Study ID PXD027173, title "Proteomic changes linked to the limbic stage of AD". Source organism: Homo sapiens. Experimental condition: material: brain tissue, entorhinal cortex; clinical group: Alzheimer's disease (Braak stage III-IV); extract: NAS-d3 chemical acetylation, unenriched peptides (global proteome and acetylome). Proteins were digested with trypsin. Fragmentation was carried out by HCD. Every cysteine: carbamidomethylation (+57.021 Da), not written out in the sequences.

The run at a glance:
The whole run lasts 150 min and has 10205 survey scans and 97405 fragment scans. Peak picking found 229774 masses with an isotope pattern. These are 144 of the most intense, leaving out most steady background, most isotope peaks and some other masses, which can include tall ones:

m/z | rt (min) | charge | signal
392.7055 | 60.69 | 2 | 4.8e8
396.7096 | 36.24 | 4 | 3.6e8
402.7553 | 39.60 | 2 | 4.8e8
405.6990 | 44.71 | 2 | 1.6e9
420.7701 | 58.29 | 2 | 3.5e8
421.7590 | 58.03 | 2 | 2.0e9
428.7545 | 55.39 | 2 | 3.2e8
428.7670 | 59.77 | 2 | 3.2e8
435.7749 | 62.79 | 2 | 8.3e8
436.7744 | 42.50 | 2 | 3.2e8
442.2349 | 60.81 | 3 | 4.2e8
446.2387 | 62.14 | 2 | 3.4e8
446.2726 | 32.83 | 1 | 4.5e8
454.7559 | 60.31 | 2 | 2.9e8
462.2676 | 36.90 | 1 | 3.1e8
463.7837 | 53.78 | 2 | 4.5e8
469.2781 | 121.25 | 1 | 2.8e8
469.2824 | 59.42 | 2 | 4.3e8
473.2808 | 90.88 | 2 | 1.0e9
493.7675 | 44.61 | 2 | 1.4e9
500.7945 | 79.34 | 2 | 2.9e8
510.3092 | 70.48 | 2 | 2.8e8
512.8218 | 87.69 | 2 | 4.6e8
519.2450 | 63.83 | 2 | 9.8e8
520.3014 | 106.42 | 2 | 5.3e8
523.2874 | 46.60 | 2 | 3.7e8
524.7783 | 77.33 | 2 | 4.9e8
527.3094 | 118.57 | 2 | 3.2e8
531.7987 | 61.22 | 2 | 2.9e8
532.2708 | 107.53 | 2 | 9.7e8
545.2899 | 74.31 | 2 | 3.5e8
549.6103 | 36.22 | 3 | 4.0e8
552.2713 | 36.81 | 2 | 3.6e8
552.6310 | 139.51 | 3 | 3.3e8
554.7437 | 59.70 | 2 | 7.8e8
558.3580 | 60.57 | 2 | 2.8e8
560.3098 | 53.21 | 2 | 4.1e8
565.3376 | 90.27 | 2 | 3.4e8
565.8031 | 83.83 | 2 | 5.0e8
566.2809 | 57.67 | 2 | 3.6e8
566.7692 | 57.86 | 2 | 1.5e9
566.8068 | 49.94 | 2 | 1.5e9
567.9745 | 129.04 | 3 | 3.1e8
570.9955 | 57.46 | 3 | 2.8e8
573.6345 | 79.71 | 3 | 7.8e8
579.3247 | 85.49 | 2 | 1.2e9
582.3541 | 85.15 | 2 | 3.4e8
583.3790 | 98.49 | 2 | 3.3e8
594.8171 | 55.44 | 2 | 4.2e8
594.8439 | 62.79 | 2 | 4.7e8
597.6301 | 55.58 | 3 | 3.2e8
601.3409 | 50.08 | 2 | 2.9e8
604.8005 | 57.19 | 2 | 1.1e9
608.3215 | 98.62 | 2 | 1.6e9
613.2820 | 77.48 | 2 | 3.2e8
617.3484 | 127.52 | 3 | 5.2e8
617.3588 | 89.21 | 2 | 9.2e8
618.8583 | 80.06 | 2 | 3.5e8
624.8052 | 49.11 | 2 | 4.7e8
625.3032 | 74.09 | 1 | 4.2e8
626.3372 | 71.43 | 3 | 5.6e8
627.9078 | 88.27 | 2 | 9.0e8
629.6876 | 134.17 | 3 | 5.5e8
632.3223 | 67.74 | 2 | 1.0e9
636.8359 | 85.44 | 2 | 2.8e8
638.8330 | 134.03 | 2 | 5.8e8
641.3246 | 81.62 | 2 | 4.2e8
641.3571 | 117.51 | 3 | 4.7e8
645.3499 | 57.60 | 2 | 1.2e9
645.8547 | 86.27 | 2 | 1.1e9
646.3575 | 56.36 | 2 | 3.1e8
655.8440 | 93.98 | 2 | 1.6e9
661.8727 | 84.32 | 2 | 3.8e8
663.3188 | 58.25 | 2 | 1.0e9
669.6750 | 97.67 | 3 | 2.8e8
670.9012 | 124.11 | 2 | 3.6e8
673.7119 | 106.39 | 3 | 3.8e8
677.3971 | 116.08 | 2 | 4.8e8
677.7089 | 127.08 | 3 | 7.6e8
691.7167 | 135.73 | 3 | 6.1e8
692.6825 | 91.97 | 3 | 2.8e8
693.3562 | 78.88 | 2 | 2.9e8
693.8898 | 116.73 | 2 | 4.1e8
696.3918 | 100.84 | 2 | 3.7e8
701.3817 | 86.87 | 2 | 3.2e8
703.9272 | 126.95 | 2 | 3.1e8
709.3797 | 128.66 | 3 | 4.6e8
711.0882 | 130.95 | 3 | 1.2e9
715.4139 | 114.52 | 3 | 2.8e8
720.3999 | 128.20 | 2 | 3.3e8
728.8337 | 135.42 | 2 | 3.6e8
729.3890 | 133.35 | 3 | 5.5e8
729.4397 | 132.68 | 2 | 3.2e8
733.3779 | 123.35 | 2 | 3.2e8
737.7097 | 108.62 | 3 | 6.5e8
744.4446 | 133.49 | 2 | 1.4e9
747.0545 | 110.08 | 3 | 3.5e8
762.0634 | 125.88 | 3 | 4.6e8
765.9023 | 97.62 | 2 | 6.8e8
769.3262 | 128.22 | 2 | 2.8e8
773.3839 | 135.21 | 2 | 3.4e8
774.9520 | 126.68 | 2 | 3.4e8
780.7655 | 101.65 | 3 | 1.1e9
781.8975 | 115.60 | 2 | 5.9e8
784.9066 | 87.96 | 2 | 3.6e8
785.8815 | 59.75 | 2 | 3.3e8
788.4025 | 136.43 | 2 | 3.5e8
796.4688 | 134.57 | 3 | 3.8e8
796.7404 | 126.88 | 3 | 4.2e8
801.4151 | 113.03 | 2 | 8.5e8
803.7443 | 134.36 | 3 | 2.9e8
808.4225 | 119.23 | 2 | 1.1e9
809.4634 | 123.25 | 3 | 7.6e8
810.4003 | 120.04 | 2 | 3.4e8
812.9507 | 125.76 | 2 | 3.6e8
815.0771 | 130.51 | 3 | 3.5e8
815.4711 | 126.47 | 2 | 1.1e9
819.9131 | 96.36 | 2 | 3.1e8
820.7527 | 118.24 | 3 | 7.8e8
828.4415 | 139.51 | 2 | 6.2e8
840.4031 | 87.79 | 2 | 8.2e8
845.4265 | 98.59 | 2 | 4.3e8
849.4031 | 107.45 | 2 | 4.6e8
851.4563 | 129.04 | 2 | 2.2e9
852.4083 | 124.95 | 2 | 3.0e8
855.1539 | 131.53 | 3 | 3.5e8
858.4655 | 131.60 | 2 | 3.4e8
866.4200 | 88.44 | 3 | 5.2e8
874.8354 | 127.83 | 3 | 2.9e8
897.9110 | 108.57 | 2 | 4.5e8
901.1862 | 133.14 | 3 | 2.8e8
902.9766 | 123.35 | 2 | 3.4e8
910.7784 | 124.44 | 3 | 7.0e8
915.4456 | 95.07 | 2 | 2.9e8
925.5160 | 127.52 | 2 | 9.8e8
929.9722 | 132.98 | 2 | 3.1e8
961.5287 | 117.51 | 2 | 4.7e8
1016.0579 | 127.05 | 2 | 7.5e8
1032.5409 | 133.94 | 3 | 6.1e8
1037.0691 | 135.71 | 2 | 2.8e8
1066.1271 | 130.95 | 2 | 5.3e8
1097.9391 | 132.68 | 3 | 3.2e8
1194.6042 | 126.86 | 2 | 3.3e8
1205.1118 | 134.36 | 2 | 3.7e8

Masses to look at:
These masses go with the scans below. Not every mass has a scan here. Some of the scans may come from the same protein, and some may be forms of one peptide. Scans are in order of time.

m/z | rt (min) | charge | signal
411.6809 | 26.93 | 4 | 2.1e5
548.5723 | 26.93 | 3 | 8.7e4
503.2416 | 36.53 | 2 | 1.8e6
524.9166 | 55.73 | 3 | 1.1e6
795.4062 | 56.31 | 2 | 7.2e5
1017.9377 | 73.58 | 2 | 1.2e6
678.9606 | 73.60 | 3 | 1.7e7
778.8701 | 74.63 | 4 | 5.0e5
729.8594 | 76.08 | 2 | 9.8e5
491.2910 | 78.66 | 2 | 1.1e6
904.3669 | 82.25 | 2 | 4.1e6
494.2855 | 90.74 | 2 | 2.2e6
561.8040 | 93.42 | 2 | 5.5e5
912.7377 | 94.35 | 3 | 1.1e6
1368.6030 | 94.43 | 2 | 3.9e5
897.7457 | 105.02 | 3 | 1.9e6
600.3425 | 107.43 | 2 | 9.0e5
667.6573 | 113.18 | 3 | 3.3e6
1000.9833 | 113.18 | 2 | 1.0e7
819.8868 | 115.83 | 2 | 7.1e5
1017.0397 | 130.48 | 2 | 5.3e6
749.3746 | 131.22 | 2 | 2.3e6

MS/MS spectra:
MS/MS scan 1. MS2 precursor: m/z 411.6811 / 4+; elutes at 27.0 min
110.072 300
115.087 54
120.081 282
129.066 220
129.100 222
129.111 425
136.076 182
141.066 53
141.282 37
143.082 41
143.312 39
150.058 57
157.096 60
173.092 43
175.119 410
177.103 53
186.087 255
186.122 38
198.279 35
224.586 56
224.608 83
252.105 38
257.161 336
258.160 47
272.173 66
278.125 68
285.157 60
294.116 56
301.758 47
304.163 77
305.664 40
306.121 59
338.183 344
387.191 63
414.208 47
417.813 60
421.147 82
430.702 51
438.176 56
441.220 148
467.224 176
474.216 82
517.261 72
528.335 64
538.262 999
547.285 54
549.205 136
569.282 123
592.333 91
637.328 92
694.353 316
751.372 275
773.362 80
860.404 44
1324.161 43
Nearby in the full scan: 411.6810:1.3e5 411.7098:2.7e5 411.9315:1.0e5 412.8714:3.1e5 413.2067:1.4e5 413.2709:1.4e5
Sequence: QGHDQMSSGFQHER
Chance of being right: 0.99
Source protein: Leucine zipper putative tumor suppressor 1 (LZTS1, Q9Y250)
Ions assigned: 175.119 y1 | 110.072 imm H | 120.081 imm F | 186.087 b2 | 441.220 y3 | 549.205 b5-NH3 | 569.282 y4 | 474.216 y8++ | 421.147 b4-NH3 | 773.362 y6 | 304.163 y2 | 387.191 y6++ | 306.121 b3-NH3 | 438.176 b4 | 430.702 y7++ | 860.404 y7

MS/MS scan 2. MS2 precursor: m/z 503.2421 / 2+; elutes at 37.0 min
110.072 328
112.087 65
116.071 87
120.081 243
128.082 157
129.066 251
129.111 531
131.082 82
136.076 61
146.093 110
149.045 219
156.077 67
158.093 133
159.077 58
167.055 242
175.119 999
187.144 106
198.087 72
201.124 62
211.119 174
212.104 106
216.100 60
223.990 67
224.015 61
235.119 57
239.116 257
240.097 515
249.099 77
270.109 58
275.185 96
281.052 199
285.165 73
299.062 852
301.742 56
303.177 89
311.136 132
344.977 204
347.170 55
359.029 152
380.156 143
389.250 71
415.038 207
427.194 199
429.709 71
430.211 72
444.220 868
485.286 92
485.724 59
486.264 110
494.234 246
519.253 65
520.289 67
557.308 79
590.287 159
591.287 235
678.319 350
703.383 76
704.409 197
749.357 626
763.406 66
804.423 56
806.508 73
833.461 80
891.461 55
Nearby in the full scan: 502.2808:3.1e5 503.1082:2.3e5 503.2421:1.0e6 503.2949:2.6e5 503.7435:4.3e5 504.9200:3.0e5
Sequence: QQASFPGDR
Chance of being right: 0.99
Source protein: Neurofascin (NFASC, O94856)
Ions assigned: 175.119 y1 | 444.220 y4 | 749.357 y7 | 240.097 b2-NH3 | 678.319 y6 | 239.116 b2-H2O | 494.234 p-H2O++ | 120.081 imm F | 591.287 y5 | 427.194 y4-NH3 | 158.093 y1-NH3 | 311.136 b3-NH3 | 131.082 internal AS-CO | 430.211 y8-H2O++ | 112.087 imm R-NH3 | 159.077 internal AS | 270.109 internal PGD | 347.170 y3

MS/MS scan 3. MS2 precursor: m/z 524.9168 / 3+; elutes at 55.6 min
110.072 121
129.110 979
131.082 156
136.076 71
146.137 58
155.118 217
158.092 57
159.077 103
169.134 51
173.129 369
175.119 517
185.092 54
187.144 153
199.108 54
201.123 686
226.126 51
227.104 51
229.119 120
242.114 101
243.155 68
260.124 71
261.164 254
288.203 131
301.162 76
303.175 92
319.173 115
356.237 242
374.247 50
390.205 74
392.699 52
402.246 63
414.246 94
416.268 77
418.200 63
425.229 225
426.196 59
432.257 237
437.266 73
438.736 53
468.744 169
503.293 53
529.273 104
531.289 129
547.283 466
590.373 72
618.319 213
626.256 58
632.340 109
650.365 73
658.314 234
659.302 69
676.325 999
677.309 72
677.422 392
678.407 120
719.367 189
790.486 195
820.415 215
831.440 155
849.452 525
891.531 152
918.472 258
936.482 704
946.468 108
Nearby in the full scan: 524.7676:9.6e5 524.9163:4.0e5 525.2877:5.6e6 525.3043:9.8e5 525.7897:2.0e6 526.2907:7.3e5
Sequence: IMHDEVSETENIR
Chance of being right: 0.90
Source protein: Ras-specific guanine nucleotide-releasing factor 1 (RASGRF1, Q13972)
Ions assigned: 175.119 y1 | 288.203 y2 | 531.289 y4 | 110.072 imm H | 632.340 y5 | 402.246 y3 | 626.256 b5 | 158.092 y1-NH3

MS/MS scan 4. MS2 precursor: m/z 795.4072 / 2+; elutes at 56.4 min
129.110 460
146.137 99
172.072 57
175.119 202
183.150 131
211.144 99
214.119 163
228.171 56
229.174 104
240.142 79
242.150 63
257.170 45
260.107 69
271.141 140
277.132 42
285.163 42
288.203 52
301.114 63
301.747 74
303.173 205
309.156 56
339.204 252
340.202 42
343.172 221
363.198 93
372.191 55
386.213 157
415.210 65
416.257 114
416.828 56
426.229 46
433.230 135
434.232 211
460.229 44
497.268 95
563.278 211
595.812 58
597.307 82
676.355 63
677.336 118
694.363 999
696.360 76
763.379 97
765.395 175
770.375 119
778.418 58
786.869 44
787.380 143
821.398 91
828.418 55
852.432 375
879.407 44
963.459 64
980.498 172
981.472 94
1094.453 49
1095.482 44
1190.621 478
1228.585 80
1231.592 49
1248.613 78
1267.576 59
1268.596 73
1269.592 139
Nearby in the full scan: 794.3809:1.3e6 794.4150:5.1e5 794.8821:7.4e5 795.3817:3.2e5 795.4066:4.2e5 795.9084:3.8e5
Sequence: VNGEPLQSAPPNPNR
Chance of being right: 0.99
Source protein: Neurofascin (NFASC, O94856)
Ions assigned: 694.363 y6 | 1190.621 y11 | 852.432 y8 | 339.204 internal PLQ | 175.119 y1 | 765.395 y7 | 980.498 y9 | 214.119 b2 | 386.213 y3 | 271.141 b3 | 677.336 y6-NH3 | 497.268 internal PLQSA | 597.307 y5 | 963.459 y9-NH3 | 301.114 internal NGE | 595.812 y11++ | 309.156 internal PPN | 879.407 b9-NH3

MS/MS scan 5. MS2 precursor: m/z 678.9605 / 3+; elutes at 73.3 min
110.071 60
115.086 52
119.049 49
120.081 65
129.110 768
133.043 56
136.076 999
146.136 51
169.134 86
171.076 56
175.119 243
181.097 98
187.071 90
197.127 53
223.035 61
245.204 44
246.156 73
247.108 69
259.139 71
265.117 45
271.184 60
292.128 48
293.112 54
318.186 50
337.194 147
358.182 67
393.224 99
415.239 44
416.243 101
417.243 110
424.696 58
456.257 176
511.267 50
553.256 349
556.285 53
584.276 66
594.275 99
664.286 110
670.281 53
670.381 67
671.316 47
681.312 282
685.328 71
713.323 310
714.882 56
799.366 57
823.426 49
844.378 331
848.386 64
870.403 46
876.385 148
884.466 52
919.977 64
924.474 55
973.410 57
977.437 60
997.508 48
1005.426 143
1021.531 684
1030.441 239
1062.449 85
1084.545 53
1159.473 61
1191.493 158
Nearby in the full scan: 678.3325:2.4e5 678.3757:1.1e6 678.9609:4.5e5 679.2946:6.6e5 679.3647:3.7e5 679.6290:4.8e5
Sequence: SGGRPEEYEGEYQCFAR
Chance of being right: 0.99
Source protein: Neurofascin (NFASC, O94856)
Ions assigned: 136.076 imm Y | 553.256 y4 | 844.378 y6 | 713.323 b7 | 681.312 y5 | 175.119 y1 | 1030.441 y8 | 1191.493 b11 | 876.385 b8 | 1005.426 b9 | 664.286 y5-NH3 | 393.224 y3 | 187.071 internal EG | 1062.449 b10 | 246.156 y2 | 685.328 a7 | 358.182 b4 | 584.276 b6 | 120.081 imm F | 848.386 a8 | 1159.473 y9 | 977.437 a9 | 973.410 y7 | 133.043 imm C(cam) | 293.112 internal EY | 556.285 a6 | 292.128 internal YQ | 265.117 internal EY-CO

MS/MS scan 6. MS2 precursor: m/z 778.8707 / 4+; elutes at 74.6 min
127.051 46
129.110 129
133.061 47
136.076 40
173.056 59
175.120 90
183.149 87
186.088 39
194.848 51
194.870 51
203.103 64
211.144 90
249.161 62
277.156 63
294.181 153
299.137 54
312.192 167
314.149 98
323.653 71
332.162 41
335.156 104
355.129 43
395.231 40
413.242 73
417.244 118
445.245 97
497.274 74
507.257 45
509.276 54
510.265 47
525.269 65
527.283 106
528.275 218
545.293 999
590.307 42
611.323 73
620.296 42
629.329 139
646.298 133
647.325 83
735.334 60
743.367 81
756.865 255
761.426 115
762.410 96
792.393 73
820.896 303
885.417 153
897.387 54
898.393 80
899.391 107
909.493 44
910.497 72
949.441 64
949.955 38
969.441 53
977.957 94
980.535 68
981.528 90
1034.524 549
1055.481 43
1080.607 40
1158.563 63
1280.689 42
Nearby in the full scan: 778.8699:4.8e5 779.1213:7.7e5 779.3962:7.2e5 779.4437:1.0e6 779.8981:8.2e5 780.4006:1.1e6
Sequence: GDEGPIGHQGPIGQEGAP(ox)GRP(ox)GSP(ox)GLP(ox)GMP(ox)GR
Chance of being right: 0.20
Runners-up: GDEGPIGHQGPIGQEGAP(ox)GRP(ox)GSP(ox)GLP(ox)GM(ox)PGR - 0.10; GDEGPIGHQGPIGQEGAP(ox)GRP(ox)GSP(ox)GLPGM(ox)P(ox)GR - 0.10
Source protein: Collagen alpha-2(IV) chain (COL4A2, P08572), if the peptide is right
Ions assigned (top candidate): 820.896 y17++ | 756.865 y15++ | 885.417 y18++ | 646.298 y6 | 977.957 y20++ | 175.120 y1 | 792.393 y16++ | 323.653 y6++ | 525.269 internal PIGQE | 949.441 y19++ | 1158.563 b12 | 173.056 b2 | 299.137 internal GAP(ox)G | 969.441 y20-NH3++ | 590.307 internal PIGHQG

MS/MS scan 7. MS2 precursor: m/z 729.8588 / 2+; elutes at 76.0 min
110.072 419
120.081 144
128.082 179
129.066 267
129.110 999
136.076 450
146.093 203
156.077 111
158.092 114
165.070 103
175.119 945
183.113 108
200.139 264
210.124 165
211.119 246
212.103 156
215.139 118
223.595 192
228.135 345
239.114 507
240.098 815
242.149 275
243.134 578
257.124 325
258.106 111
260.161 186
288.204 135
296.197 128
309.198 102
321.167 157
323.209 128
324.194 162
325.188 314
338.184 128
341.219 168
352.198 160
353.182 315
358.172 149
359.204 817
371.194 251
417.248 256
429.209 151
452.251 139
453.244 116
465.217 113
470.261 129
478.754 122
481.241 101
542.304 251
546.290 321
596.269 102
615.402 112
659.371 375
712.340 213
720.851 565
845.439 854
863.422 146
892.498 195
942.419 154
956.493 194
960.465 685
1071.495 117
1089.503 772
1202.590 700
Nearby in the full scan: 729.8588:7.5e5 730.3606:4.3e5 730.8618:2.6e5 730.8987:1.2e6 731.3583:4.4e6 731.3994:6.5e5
Sequence: QQIEDGEIEIER
Chance of being right: 0.99
Source protein: Ras-specific guanine nucleotide-releasing factor 1 (RASGRF1, Q13972)
Ions assigned: 175.119 y1 | 845.439 y7 | 240.098 b2-NH3 | 1089.503 y9 | 1202.590 y10 | 960.465 y8 | 243.134 internal IE | 720.851 p-H2O++ | 239.114 b2-H2O | 659.371 y5 | 257.124 b2 | 546.290 y4 | 353.182 b3-NH3 | 242.149 internal QI | 417.248 y3 | 371.194 internal QIE | 352.198 b3-H2O | 215.139 internal IE-CO | 1071.495 y9-H2O | 158.092 y1-NH3 | 596.269 b5-H2O | 481.241 b4-H2O

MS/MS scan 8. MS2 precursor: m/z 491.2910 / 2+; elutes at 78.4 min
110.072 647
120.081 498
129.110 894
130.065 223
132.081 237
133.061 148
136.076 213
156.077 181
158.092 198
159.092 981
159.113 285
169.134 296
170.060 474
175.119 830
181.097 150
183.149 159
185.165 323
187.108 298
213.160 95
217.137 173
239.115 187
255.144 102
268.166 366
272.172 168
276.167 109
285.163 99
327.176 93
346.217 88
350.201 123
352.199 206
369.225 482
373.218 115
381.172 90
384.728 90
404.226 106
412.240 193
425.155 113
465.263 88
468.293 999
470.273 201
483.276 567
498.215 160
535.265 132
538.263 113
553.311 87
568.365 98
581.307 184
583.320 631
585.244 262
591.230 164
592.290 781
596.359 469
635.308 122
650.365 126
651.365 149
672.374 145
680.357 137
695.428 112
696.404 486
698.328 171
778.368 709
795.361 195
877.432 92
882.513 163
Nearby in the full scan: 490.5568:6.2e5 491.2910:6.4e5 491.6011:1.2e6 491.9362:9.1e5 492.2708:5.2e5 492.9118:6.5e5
Sequence: VSVLDVPPR
Chance of being right: 0.99
Source protein: Neurofascin (NFASC, O94856)
Ions assigned: 468.293 y4 | 175.119 y1 | 583.320 y5 | 696.404 y6 | 369.225 y3 | 268.166 b3-H2O | 187.108 b2 | 159.113 a2 | 352.199 y3-NH3 | 158.092 y1-NH3 | 272.172 y2 | 882.513 y8 | 255.144 y2-NH3

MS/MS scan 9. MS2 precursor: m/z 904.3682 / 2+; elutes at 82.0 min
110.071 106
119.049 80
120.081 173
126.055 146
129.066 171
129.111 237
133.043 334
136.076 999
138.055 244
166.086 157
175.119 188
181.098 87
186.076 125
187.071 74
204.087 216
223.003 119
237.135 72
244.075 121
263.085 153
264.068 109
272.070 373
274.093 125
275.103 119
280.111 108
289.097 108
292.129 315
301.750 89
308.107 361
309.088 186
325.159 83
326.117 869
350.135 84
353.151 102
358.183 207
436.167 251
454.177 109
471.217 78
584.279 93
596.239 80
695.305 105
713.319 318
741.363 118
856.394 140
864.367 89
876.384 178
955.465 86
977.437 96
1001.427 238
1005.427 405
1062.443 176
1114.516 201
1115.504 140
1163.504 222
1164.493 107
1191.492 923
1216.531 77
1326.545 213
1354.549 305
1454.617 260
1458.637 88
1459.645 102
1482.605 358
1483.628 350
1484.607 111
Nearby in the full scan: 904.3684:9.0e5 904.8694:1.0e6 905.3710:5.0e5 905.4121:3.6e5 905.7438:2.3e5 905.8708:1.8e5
Relative to scan 5, this peptide measures about 227.14 Da lighter. Recurring here: that scan's b4, b6, b7, b8, b9, b10 and b11. Moved by the same mass: scan 5's y3 to 166.086 (y1 here), y4 to 326.117 (y2 here), y5 to 454.177 (y3 here).
Sequence: SGGRPEEYEGEYQCF
Chance of being right: 0.99
Source protein: Neurofascin (NFASC, O94856)
Ions assigned: 136.076 imm Y | 1191.492 b11 | 326.117 y2 | 1005.427 b9 | 308.107 y2-H2O | 1482.605 b13 | 133.043 imm C(cam) | 713.319 b7 | 292.129 internal YQ | 1354.549 b12 | 1454.617 a13 | 436.167 y3-H2O | 358.183 b4 | 876.384 b8 | 1062.443 b10 | 120.081 imm F | 166.086 y1 | 454.177 y3 | 289.097 internal QC | 695.305 b7-H2O | 977.437 a9 | 584.279 b6 | 350.135 internal YEG | 187.071 internal EG

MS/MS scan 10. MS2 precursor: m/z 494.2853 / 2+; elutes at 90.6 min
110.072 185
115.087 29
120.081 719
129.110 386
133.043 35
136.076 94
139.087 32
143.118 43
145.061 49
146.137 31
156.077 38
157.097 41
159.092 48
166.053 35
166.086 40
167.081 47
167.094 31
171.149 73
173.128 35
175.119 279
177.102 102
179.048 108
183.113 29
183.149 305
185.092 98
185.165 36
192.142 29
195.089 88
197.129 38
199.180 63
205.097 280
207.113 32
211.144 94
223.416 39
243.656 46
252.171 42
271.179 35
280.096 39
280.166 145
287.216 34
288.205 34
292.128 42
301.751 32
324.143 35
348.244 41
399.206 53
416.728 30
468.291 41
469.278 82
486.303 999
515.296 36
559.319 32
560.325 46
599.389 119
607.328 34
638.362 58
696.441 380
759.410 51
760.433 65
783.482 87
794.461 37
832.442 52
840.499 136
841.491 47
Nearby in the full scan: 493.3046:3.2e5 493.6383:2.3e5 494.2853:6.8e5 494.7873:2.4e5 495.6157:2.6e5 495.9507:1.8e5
Sequence: FGSPIPTLR
Chance of being right: 0.99
Source protein: Neurofascin (NFASC, O94856)
Ions assigned: 486.303 y4 | 120.081 imm F | 696.441 y6 | 183.149 internal PI-CO | 205.097 b2 | 175.119 y1 | 840.499 y8 | 599.389 y5 | 177.102 a2 | 185.092 internal SP | 211.144 internal PI | 469.278 y4-NH3 | 145.061 internal GS | 167.081 internal SP-H2O | 243.656 y4++ | 292.128 b3 | 468.291 y4-H2O | 157.097 internal SP-CO | 271.179 y2-NH3 | 288.205 y2

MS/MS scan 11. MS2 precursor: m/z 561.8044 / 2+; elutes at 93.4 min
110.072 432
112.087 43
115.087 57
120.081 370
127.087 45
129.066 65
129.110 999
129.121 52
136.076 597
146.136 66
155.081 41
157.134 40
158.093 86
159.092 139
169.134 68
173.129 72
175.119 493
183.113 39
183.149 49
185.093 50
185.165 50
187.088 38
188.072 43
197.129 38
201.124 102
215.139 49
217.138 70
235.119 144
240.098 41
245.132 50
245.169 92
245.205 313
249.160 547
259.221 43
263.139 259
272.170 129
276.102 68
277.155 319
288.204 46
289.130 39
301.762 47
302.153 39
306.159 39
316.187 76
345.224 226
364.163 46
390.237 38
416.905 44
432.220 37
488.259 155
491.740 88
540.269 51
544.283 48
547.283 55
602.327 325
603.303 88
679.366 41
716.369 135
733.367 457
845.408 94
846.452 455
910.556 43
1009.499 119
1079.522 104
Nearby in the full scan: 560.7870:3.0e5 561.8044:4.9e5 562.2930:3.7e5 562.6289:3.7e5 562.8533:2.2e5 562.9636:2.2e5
Sequence: IYIMGIQER
Chance of being right: 0.99
Source protein: NAD-dependent malic enzyme, mitochondrial (ME2, P23368)
Ions assigned: 136.076 imm Y | 249.160 a2 | 175.119 y1 | 733.367 y6 | 846.452 y7 | 602.327 y5 | 277.155 b2 | 158.093 y1-NH3 | 112.087 imm R-NH3 | 302.153 internal IMG | 390.237 b3 | 432.220 y3

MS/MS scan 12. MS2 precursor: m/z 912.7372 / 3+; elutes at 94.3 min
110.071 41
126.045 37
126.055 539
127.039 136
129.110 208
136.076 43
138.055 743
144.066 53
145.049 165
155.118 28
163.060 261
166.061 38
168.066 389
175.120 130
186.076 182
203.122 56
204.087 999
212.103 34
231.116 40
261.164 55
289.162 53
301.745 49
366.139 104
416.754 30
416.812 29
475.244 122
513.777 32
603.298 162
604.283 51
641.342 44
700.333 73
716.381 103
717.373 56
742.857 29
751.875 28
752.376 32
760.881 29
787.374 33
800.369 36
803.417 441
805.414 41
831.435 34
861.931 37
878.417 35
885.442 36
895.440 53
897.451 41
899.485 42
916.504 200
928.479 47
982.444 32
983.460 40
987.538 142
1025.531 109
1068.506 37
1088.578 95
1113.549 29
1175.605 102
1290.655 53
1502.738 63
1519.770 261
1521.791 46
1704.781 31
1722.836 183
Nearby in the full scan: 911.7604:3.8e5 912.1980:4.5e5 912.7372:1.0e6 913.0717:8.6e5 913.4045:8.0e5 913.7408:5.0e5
Sequence: VMN(HexNAc2Hex5)STAISLQWNR
Chance of being right: 0.90
Source protein: Neurofascin (NFASC, O94856)
Ions assigned: 204.087 HexNAc oxonium | 138.055 HexNAc fragment oxonium | 803.417 y6 | 168.066 HexNAc-2H2O oxonium | 1519.770 Y0 | 916.504 y7 | 1722.836 Y1 | 186.076 HexNAc-H2O oxonium | 603.298 y4 | 987.538 y8 | 175.120 y1 | 475.244 y3 | 366.139 HexHexNAc oxonium | 716.381 y5 | 1175.605 y10 | 1088.578 y9 | 700.333 b7-NH3 | 203.122 a2 | 717.373 b7 | 144.066 HexNAc fragment oxonium | 289.162 y2 | 604.283 b6 | 899.485 y7-NH3 | 231.116 b2 | 861.931 Y1++ | 787.374 b8-NH3

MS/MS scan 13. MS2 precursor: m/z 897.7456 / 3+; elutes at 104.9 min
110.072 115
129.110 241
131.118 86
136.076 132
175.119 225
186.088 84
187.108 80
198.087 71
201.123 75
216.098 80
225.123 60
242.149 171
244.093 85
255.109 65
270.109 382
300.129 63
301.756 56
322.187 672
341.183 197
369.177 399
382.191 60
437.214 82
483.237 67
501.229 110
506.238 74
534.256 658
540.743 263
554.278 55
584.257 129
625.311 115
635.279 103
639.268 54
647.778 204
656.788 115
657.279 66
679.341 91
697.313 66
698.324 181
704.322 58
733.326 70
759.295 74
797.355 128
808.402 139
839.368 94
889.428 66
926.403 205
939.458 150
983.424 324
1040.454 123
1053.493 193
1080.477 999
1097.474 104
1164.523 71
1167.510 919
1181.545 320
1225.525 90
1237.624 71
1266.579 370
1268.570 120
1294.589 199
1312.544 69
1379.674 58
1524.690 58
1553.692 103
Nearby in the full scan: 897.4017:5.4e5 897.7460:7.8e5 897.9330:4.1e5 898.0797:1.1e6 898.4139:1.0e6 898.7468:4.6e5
Sequence: LMHTAAGDEGGGQSLVSPGSCLEDFR
Chance of being right: 0.99
Source protein: Collagen alpha-2(IV) chain (COL4A2, P08572)
Ions assigned: 1080.477 y9 | 1167.510 y10 | 322.187 y2 | 1266.579 y11 | 983.424 b10 | 540.743 y9++ | 175.119 y1 | 926.403 b9 | 647.778 b14-H2O++ | 341.183 internal VSPG | 584.257 y10++ | 797.355 b8 | 1040.454 b11 | 110.072 imm H | 656.788 b14++ | 625.311 b6 | 1097.474 b12 | 839.368 y6 | 679.341 y5 | 1225.525 b13 | 244.093 internal AGD | 186.088 internal GQ | 437.214 y3 | 216.098 internal QS | 187.108 internal VS | 201.123 internal SL | 198.087 internal QS-H2O | 1312.544 b14 | 483.237 b4 | 300.129 internal GGGQ | 382.191 b3 | 1379.674 y12 | 704.322 b15-H2O++ | 554.278 b5

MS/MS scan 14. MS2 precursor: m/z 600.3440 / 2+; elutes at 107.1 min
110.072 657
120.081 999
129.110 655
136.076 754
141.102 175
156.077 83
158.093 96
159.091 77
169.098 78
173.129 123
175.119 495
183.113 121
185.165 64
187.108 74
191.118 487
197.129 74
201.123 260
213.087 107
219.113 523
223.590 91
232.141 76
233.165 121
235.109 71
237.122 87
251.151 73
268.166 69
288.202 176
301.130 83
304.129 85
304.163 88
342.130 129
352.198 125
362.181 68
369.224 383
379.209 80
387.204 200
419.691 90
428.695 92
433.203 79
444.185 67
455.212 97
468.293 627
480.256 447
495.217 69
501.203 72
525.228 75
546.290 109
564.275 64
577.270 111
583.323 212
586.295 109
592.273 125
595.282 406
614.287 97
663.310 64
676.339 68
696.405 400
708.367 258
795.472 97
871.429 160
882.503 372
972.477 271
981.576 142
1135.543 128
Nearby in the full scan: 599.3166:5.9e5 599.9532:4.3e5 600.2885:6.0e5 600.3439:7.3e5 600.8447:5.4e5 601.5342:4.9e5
Against scan 8, the neutral mass is about 218.11 Da heavier. Shared peaks include scan 8's y1, y3, y4, y5, y6 and y8.
Sequence: AFVSVLDVPPR
Chance of being right: 0.99
Source protein: Neurofascin (NFASC, O94856)
Ions assigned: 120.081 imm F | 468.293 y4 | 219.113 b2 | 175.119 y1 | 191.118 a2 | 696.405 y6 | 369.224 y3 | 882.503 y8 | 583.323 y5 | 387.204 b4-H2O | 981.576 y9 | 352.198 y3-NH3 | 795.472 y7 | 158.093 y1-NH3 | 169.098 internal VS-H2O | 197.129 internal VP | 187.108 internal VS

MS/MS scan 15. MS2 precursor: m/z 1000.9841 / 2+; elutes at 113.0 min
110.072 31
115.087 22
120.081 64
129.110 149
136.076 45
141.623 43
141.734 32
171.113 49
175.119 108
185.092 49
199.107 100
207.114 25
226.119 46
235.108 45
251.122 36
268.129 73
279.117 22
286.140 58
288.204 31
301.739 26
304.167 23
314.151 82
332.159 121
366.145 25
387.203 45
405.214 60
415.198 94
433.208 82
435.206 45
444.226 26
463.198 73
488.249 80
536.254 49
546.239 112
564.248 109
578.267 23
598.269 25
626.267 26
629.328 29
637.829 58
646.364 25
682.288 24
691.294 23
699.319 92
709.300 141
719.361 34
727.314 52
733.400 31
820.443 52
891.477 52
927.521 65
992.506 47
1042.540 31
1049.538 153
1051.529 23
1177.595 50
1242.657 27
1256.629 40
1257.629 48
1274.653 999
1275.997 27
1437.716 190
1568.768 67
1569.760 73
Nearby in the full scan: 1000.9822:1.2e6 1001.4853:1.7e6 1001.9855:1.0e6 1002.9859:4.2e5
Sequence: TPSFMYPQGTASSQMVLR
Chance of being right: 0.99
Source protein: Neurofascin (NFASC, O94856)
Ions assigned: 1274.653 y12 | 1437.716 y13 | 1049.538 y10 | 709.300 b6-H2O | 332.159 internal PSF | 546.239 b5-H2O | 564.248 b5 | 175.119 y1 | 199.107 b2 | 415.198 b4-H2O | 699.319 a6 | 433.208 b4 | 314.151 internal PSF-H2O | 488.249 y9-NH3++ | 1569.760 y14 13C | 268.129 b3-H2O | 463.198 internal PSFM | 1568.768 y14 | 120.081 imm F | 405.214 a4 | 286.140 b3 | 637.829 y12++ | 727.314 b6 | 891.477 y8 | 820.443 y7 | 1177.595 y11 | 185.092 internal PS | 171.113 a2 | 536.254 a5 | 1257.629 y12-NH3 | 992.506 y9 | 226.119 internal PQ | 136.076 imm Y | 235.108 internal SF | 1256.629 y12-H2O | 251.122 internal FM-CO | 719.361 y13++ | 288.204 y2 | 733.400 y6 | 626.267 internal PSFMY | 207.114 internal SF-CO | 646.364 y5 | 366.145 internal SFM | 279.117 internal FM

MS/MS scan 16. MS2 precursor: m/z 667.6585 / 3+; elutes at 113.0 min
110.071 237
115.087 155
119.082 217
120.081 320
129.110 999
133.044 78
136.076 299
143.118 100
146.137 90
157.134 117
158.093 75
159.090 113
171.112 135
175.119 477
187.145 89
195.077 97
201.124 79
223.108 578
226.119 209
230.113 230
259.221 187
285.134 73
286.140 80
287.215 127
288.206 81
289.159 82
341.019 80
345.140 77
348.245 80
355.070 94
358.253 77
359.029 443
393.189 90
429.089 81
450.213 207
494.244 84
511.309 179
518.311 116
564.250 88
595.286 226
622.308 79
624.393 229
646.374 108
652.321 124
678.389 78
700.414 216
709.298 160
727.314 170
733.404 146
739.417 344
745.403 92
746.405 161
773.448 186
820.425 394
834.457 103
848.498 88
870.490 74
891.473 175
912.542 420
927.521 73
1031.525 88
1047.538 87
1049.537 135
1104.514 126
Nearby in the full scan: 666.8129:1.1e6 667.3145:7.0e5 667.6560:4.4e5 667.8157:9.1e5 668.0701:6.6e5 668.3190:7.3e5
The same neutral mass as scan 15, at another charge and at about the same time. Shared peaks include that scan's b5, b6, y1, y2, y5, y6, y8 and y10.
Sequence: TPSFMYPQGTASSQMVLR
Chance of being right: 0.99
Source protein: Neurofascin (NFASC, O94856)
Ions assigned: 175.119 y1 | 120.081 imm F | 136.076 imm Y | 230.113 internal GTA | 891.473 y8 | 727.314 b6 | 709.298 b6-H2O | 733.404 y6 | 171.112 a2 | 1049.537 y10 | 518.311 y4 | 646.374 y5 | 564.250 b5 | 1031.525 y10-H2O | 288.206 y2 | 286.140 b3 | 158.093 y1-NH3

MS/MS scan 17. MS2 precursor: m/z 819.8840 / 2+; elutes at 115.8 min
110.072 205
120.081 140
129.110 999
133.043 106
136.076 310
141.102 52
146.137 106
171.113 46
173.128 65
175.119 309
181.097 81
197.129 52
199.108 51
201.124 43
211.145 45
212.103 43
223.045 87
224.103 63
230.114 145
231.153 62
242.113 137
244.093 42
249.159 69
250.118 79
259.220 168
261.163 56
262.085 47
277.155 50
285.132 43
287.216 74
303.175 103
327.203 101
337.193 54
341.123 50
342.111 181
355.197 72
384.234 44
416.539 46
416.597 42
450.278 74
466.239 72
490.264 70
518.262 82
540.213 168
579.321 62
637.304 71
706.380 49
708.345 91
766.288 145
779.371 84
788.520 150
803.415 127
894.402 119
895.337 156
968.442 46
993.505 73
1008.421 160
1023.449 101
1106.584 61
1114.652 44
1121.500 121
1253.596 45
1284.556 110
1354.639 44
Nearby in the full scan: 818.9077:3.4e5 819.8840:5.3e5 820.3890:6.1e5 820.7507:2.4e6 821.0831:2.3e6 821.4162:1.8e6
Sequence: PSGLYLLEGCVCDR
Chance of being right: 0.99
Source protein: Ras-specific guanine nucleotide-releasing factor 1 (RASGRF1, Q13972)
Ions assigned: 136.076 imm Y | 175.119 y1 | 1008.421 y8 | 895.337 y7 | 766.288 y6 | 242.113 b3 | 1121.500 y9 | 1284.556 y10 | 133.043 imm C(cam) | 327.203 a4 | 518.262 b5 | 355.197 b4 | 490.264 a5 | 224.103 b3-H2O | 337.193 b4-H2O

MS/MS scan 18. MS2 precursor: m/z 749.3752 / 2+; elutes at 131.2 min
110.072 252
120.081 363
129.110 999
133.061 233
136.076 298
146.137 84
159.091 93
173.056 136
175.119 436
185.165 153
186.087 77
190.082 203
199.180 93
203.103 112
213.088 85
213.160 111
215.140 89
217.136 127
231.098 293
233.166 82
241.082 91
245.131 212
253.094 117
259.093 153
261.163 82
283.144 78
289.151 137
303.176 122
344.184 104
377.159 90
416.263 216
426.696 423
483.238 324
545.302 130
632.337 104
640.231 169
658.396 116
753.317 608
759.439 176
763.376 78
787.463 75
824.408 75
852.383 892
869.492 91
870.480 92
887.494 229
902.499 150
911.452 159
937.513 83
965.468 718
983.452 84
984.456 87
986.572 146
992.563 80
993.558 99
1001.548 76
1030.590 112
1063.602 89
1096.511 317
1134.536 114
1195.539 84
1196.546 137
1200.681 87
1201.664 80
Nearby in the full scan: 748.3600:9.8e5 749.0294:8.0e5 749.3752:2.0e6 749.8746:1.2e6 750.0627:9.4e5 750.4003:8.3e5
Sequence: DHADSNIVIMLVGN
Chance of being right: 0.99
Source protein: Ras-related protein Rab-11B (RAB11B, Q15907) (or a close relative)
Ions assigned: 852.383 b8 | 965.468 b9 | 753.317 b7 | 426.696 b8++ | 483.238 b9++ | 1096.511 b10 | 110.072 imm H | 133.061 y1 | 190.082 y2 | 640.231 b6 | 289.151 y3 | 173.056 y2-NH3 | 253.094 b2 | 377.159 b7++

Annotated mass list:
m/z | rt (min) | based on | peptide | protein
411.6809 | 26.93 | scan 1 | QGHDQMSSGFQHER | LZTS1
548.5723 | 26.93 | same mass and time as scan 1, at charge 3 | QGHDQMSSGFQHER | LZTS1
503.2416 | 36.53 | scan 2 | QQASFPGDR | NFASC
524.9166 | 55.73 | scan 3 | IMHDEVSETENIR | RASGRF1
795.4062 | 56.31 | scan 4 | VNGEPLQSAPPNPNR | NFASC
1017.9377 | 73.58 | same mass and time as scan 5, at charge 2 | SGGRPEEYEGEYQCFAR | NFASC
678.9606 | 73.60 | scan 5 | SGGRPEEYEGEYQCFAR | NFASC
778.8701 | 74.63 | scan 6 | GDEGPIGHQGPIGQEGAP(ox)GRP(ox)GSP(ox)GLP(ox)GMP(ox)GR (only a guess) | COL4A2, if the peptide is right
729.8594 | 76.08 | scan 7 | QQIEDGEIEIER | RASGRF1
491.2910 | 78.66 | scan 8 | VSVLDVPPR | NFASC
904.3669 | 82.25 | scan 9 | SGGRPEEYEGEYQCF | NFASC
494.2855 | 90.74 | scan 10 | FGSPIPTLR | NFASC
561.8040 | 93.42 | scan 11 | IYIMGIQER | ME2
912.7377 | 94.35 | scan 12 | VMN(HexNAc2Hex5)STAISLQWNR | NFASC
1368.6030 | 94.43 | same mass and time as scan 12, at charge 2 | VMN(HexNAc2Hex5)STAISLQWNR | NFASC
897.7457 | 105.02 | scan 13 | LMHTAAGDEGGGQSLVSPGSCLEDFR | COL4A2
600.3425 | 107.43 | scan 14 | AFVSVLDVPPR | NFASC
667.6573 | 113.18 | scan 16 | TPSFMYPQGTASSQMVLR | NFASC
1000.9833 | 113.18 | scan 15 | TPSFMYPQGTASSQMVLR | NFASC
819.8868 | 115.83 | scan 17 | PSGLYLLEGCVCDR | RASGRF1
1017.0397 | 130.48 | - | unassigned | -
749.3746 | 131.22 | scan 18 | DHADSNIVIMLVGN | RAB11B (or a close relative)

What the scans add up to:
- Scans 2, 4, 5, 8, 9, 10, 12, 14, 15 and 16: 9 peptides of Neurofascin (NFASC, O94856). These scans cover residues 105-121, 243-260, 372-386, 421-431, 455-463, 836-848 and 882-890 of its 1347 residues.
- Scans 3, 7 and 17: 3 peptides of Ras-specific guanine nucleotide-releasing factor 1 (RASGRF1, Q13972). These scans cover residues 62-75, 162-173 and 422-434 of its 1273 residues.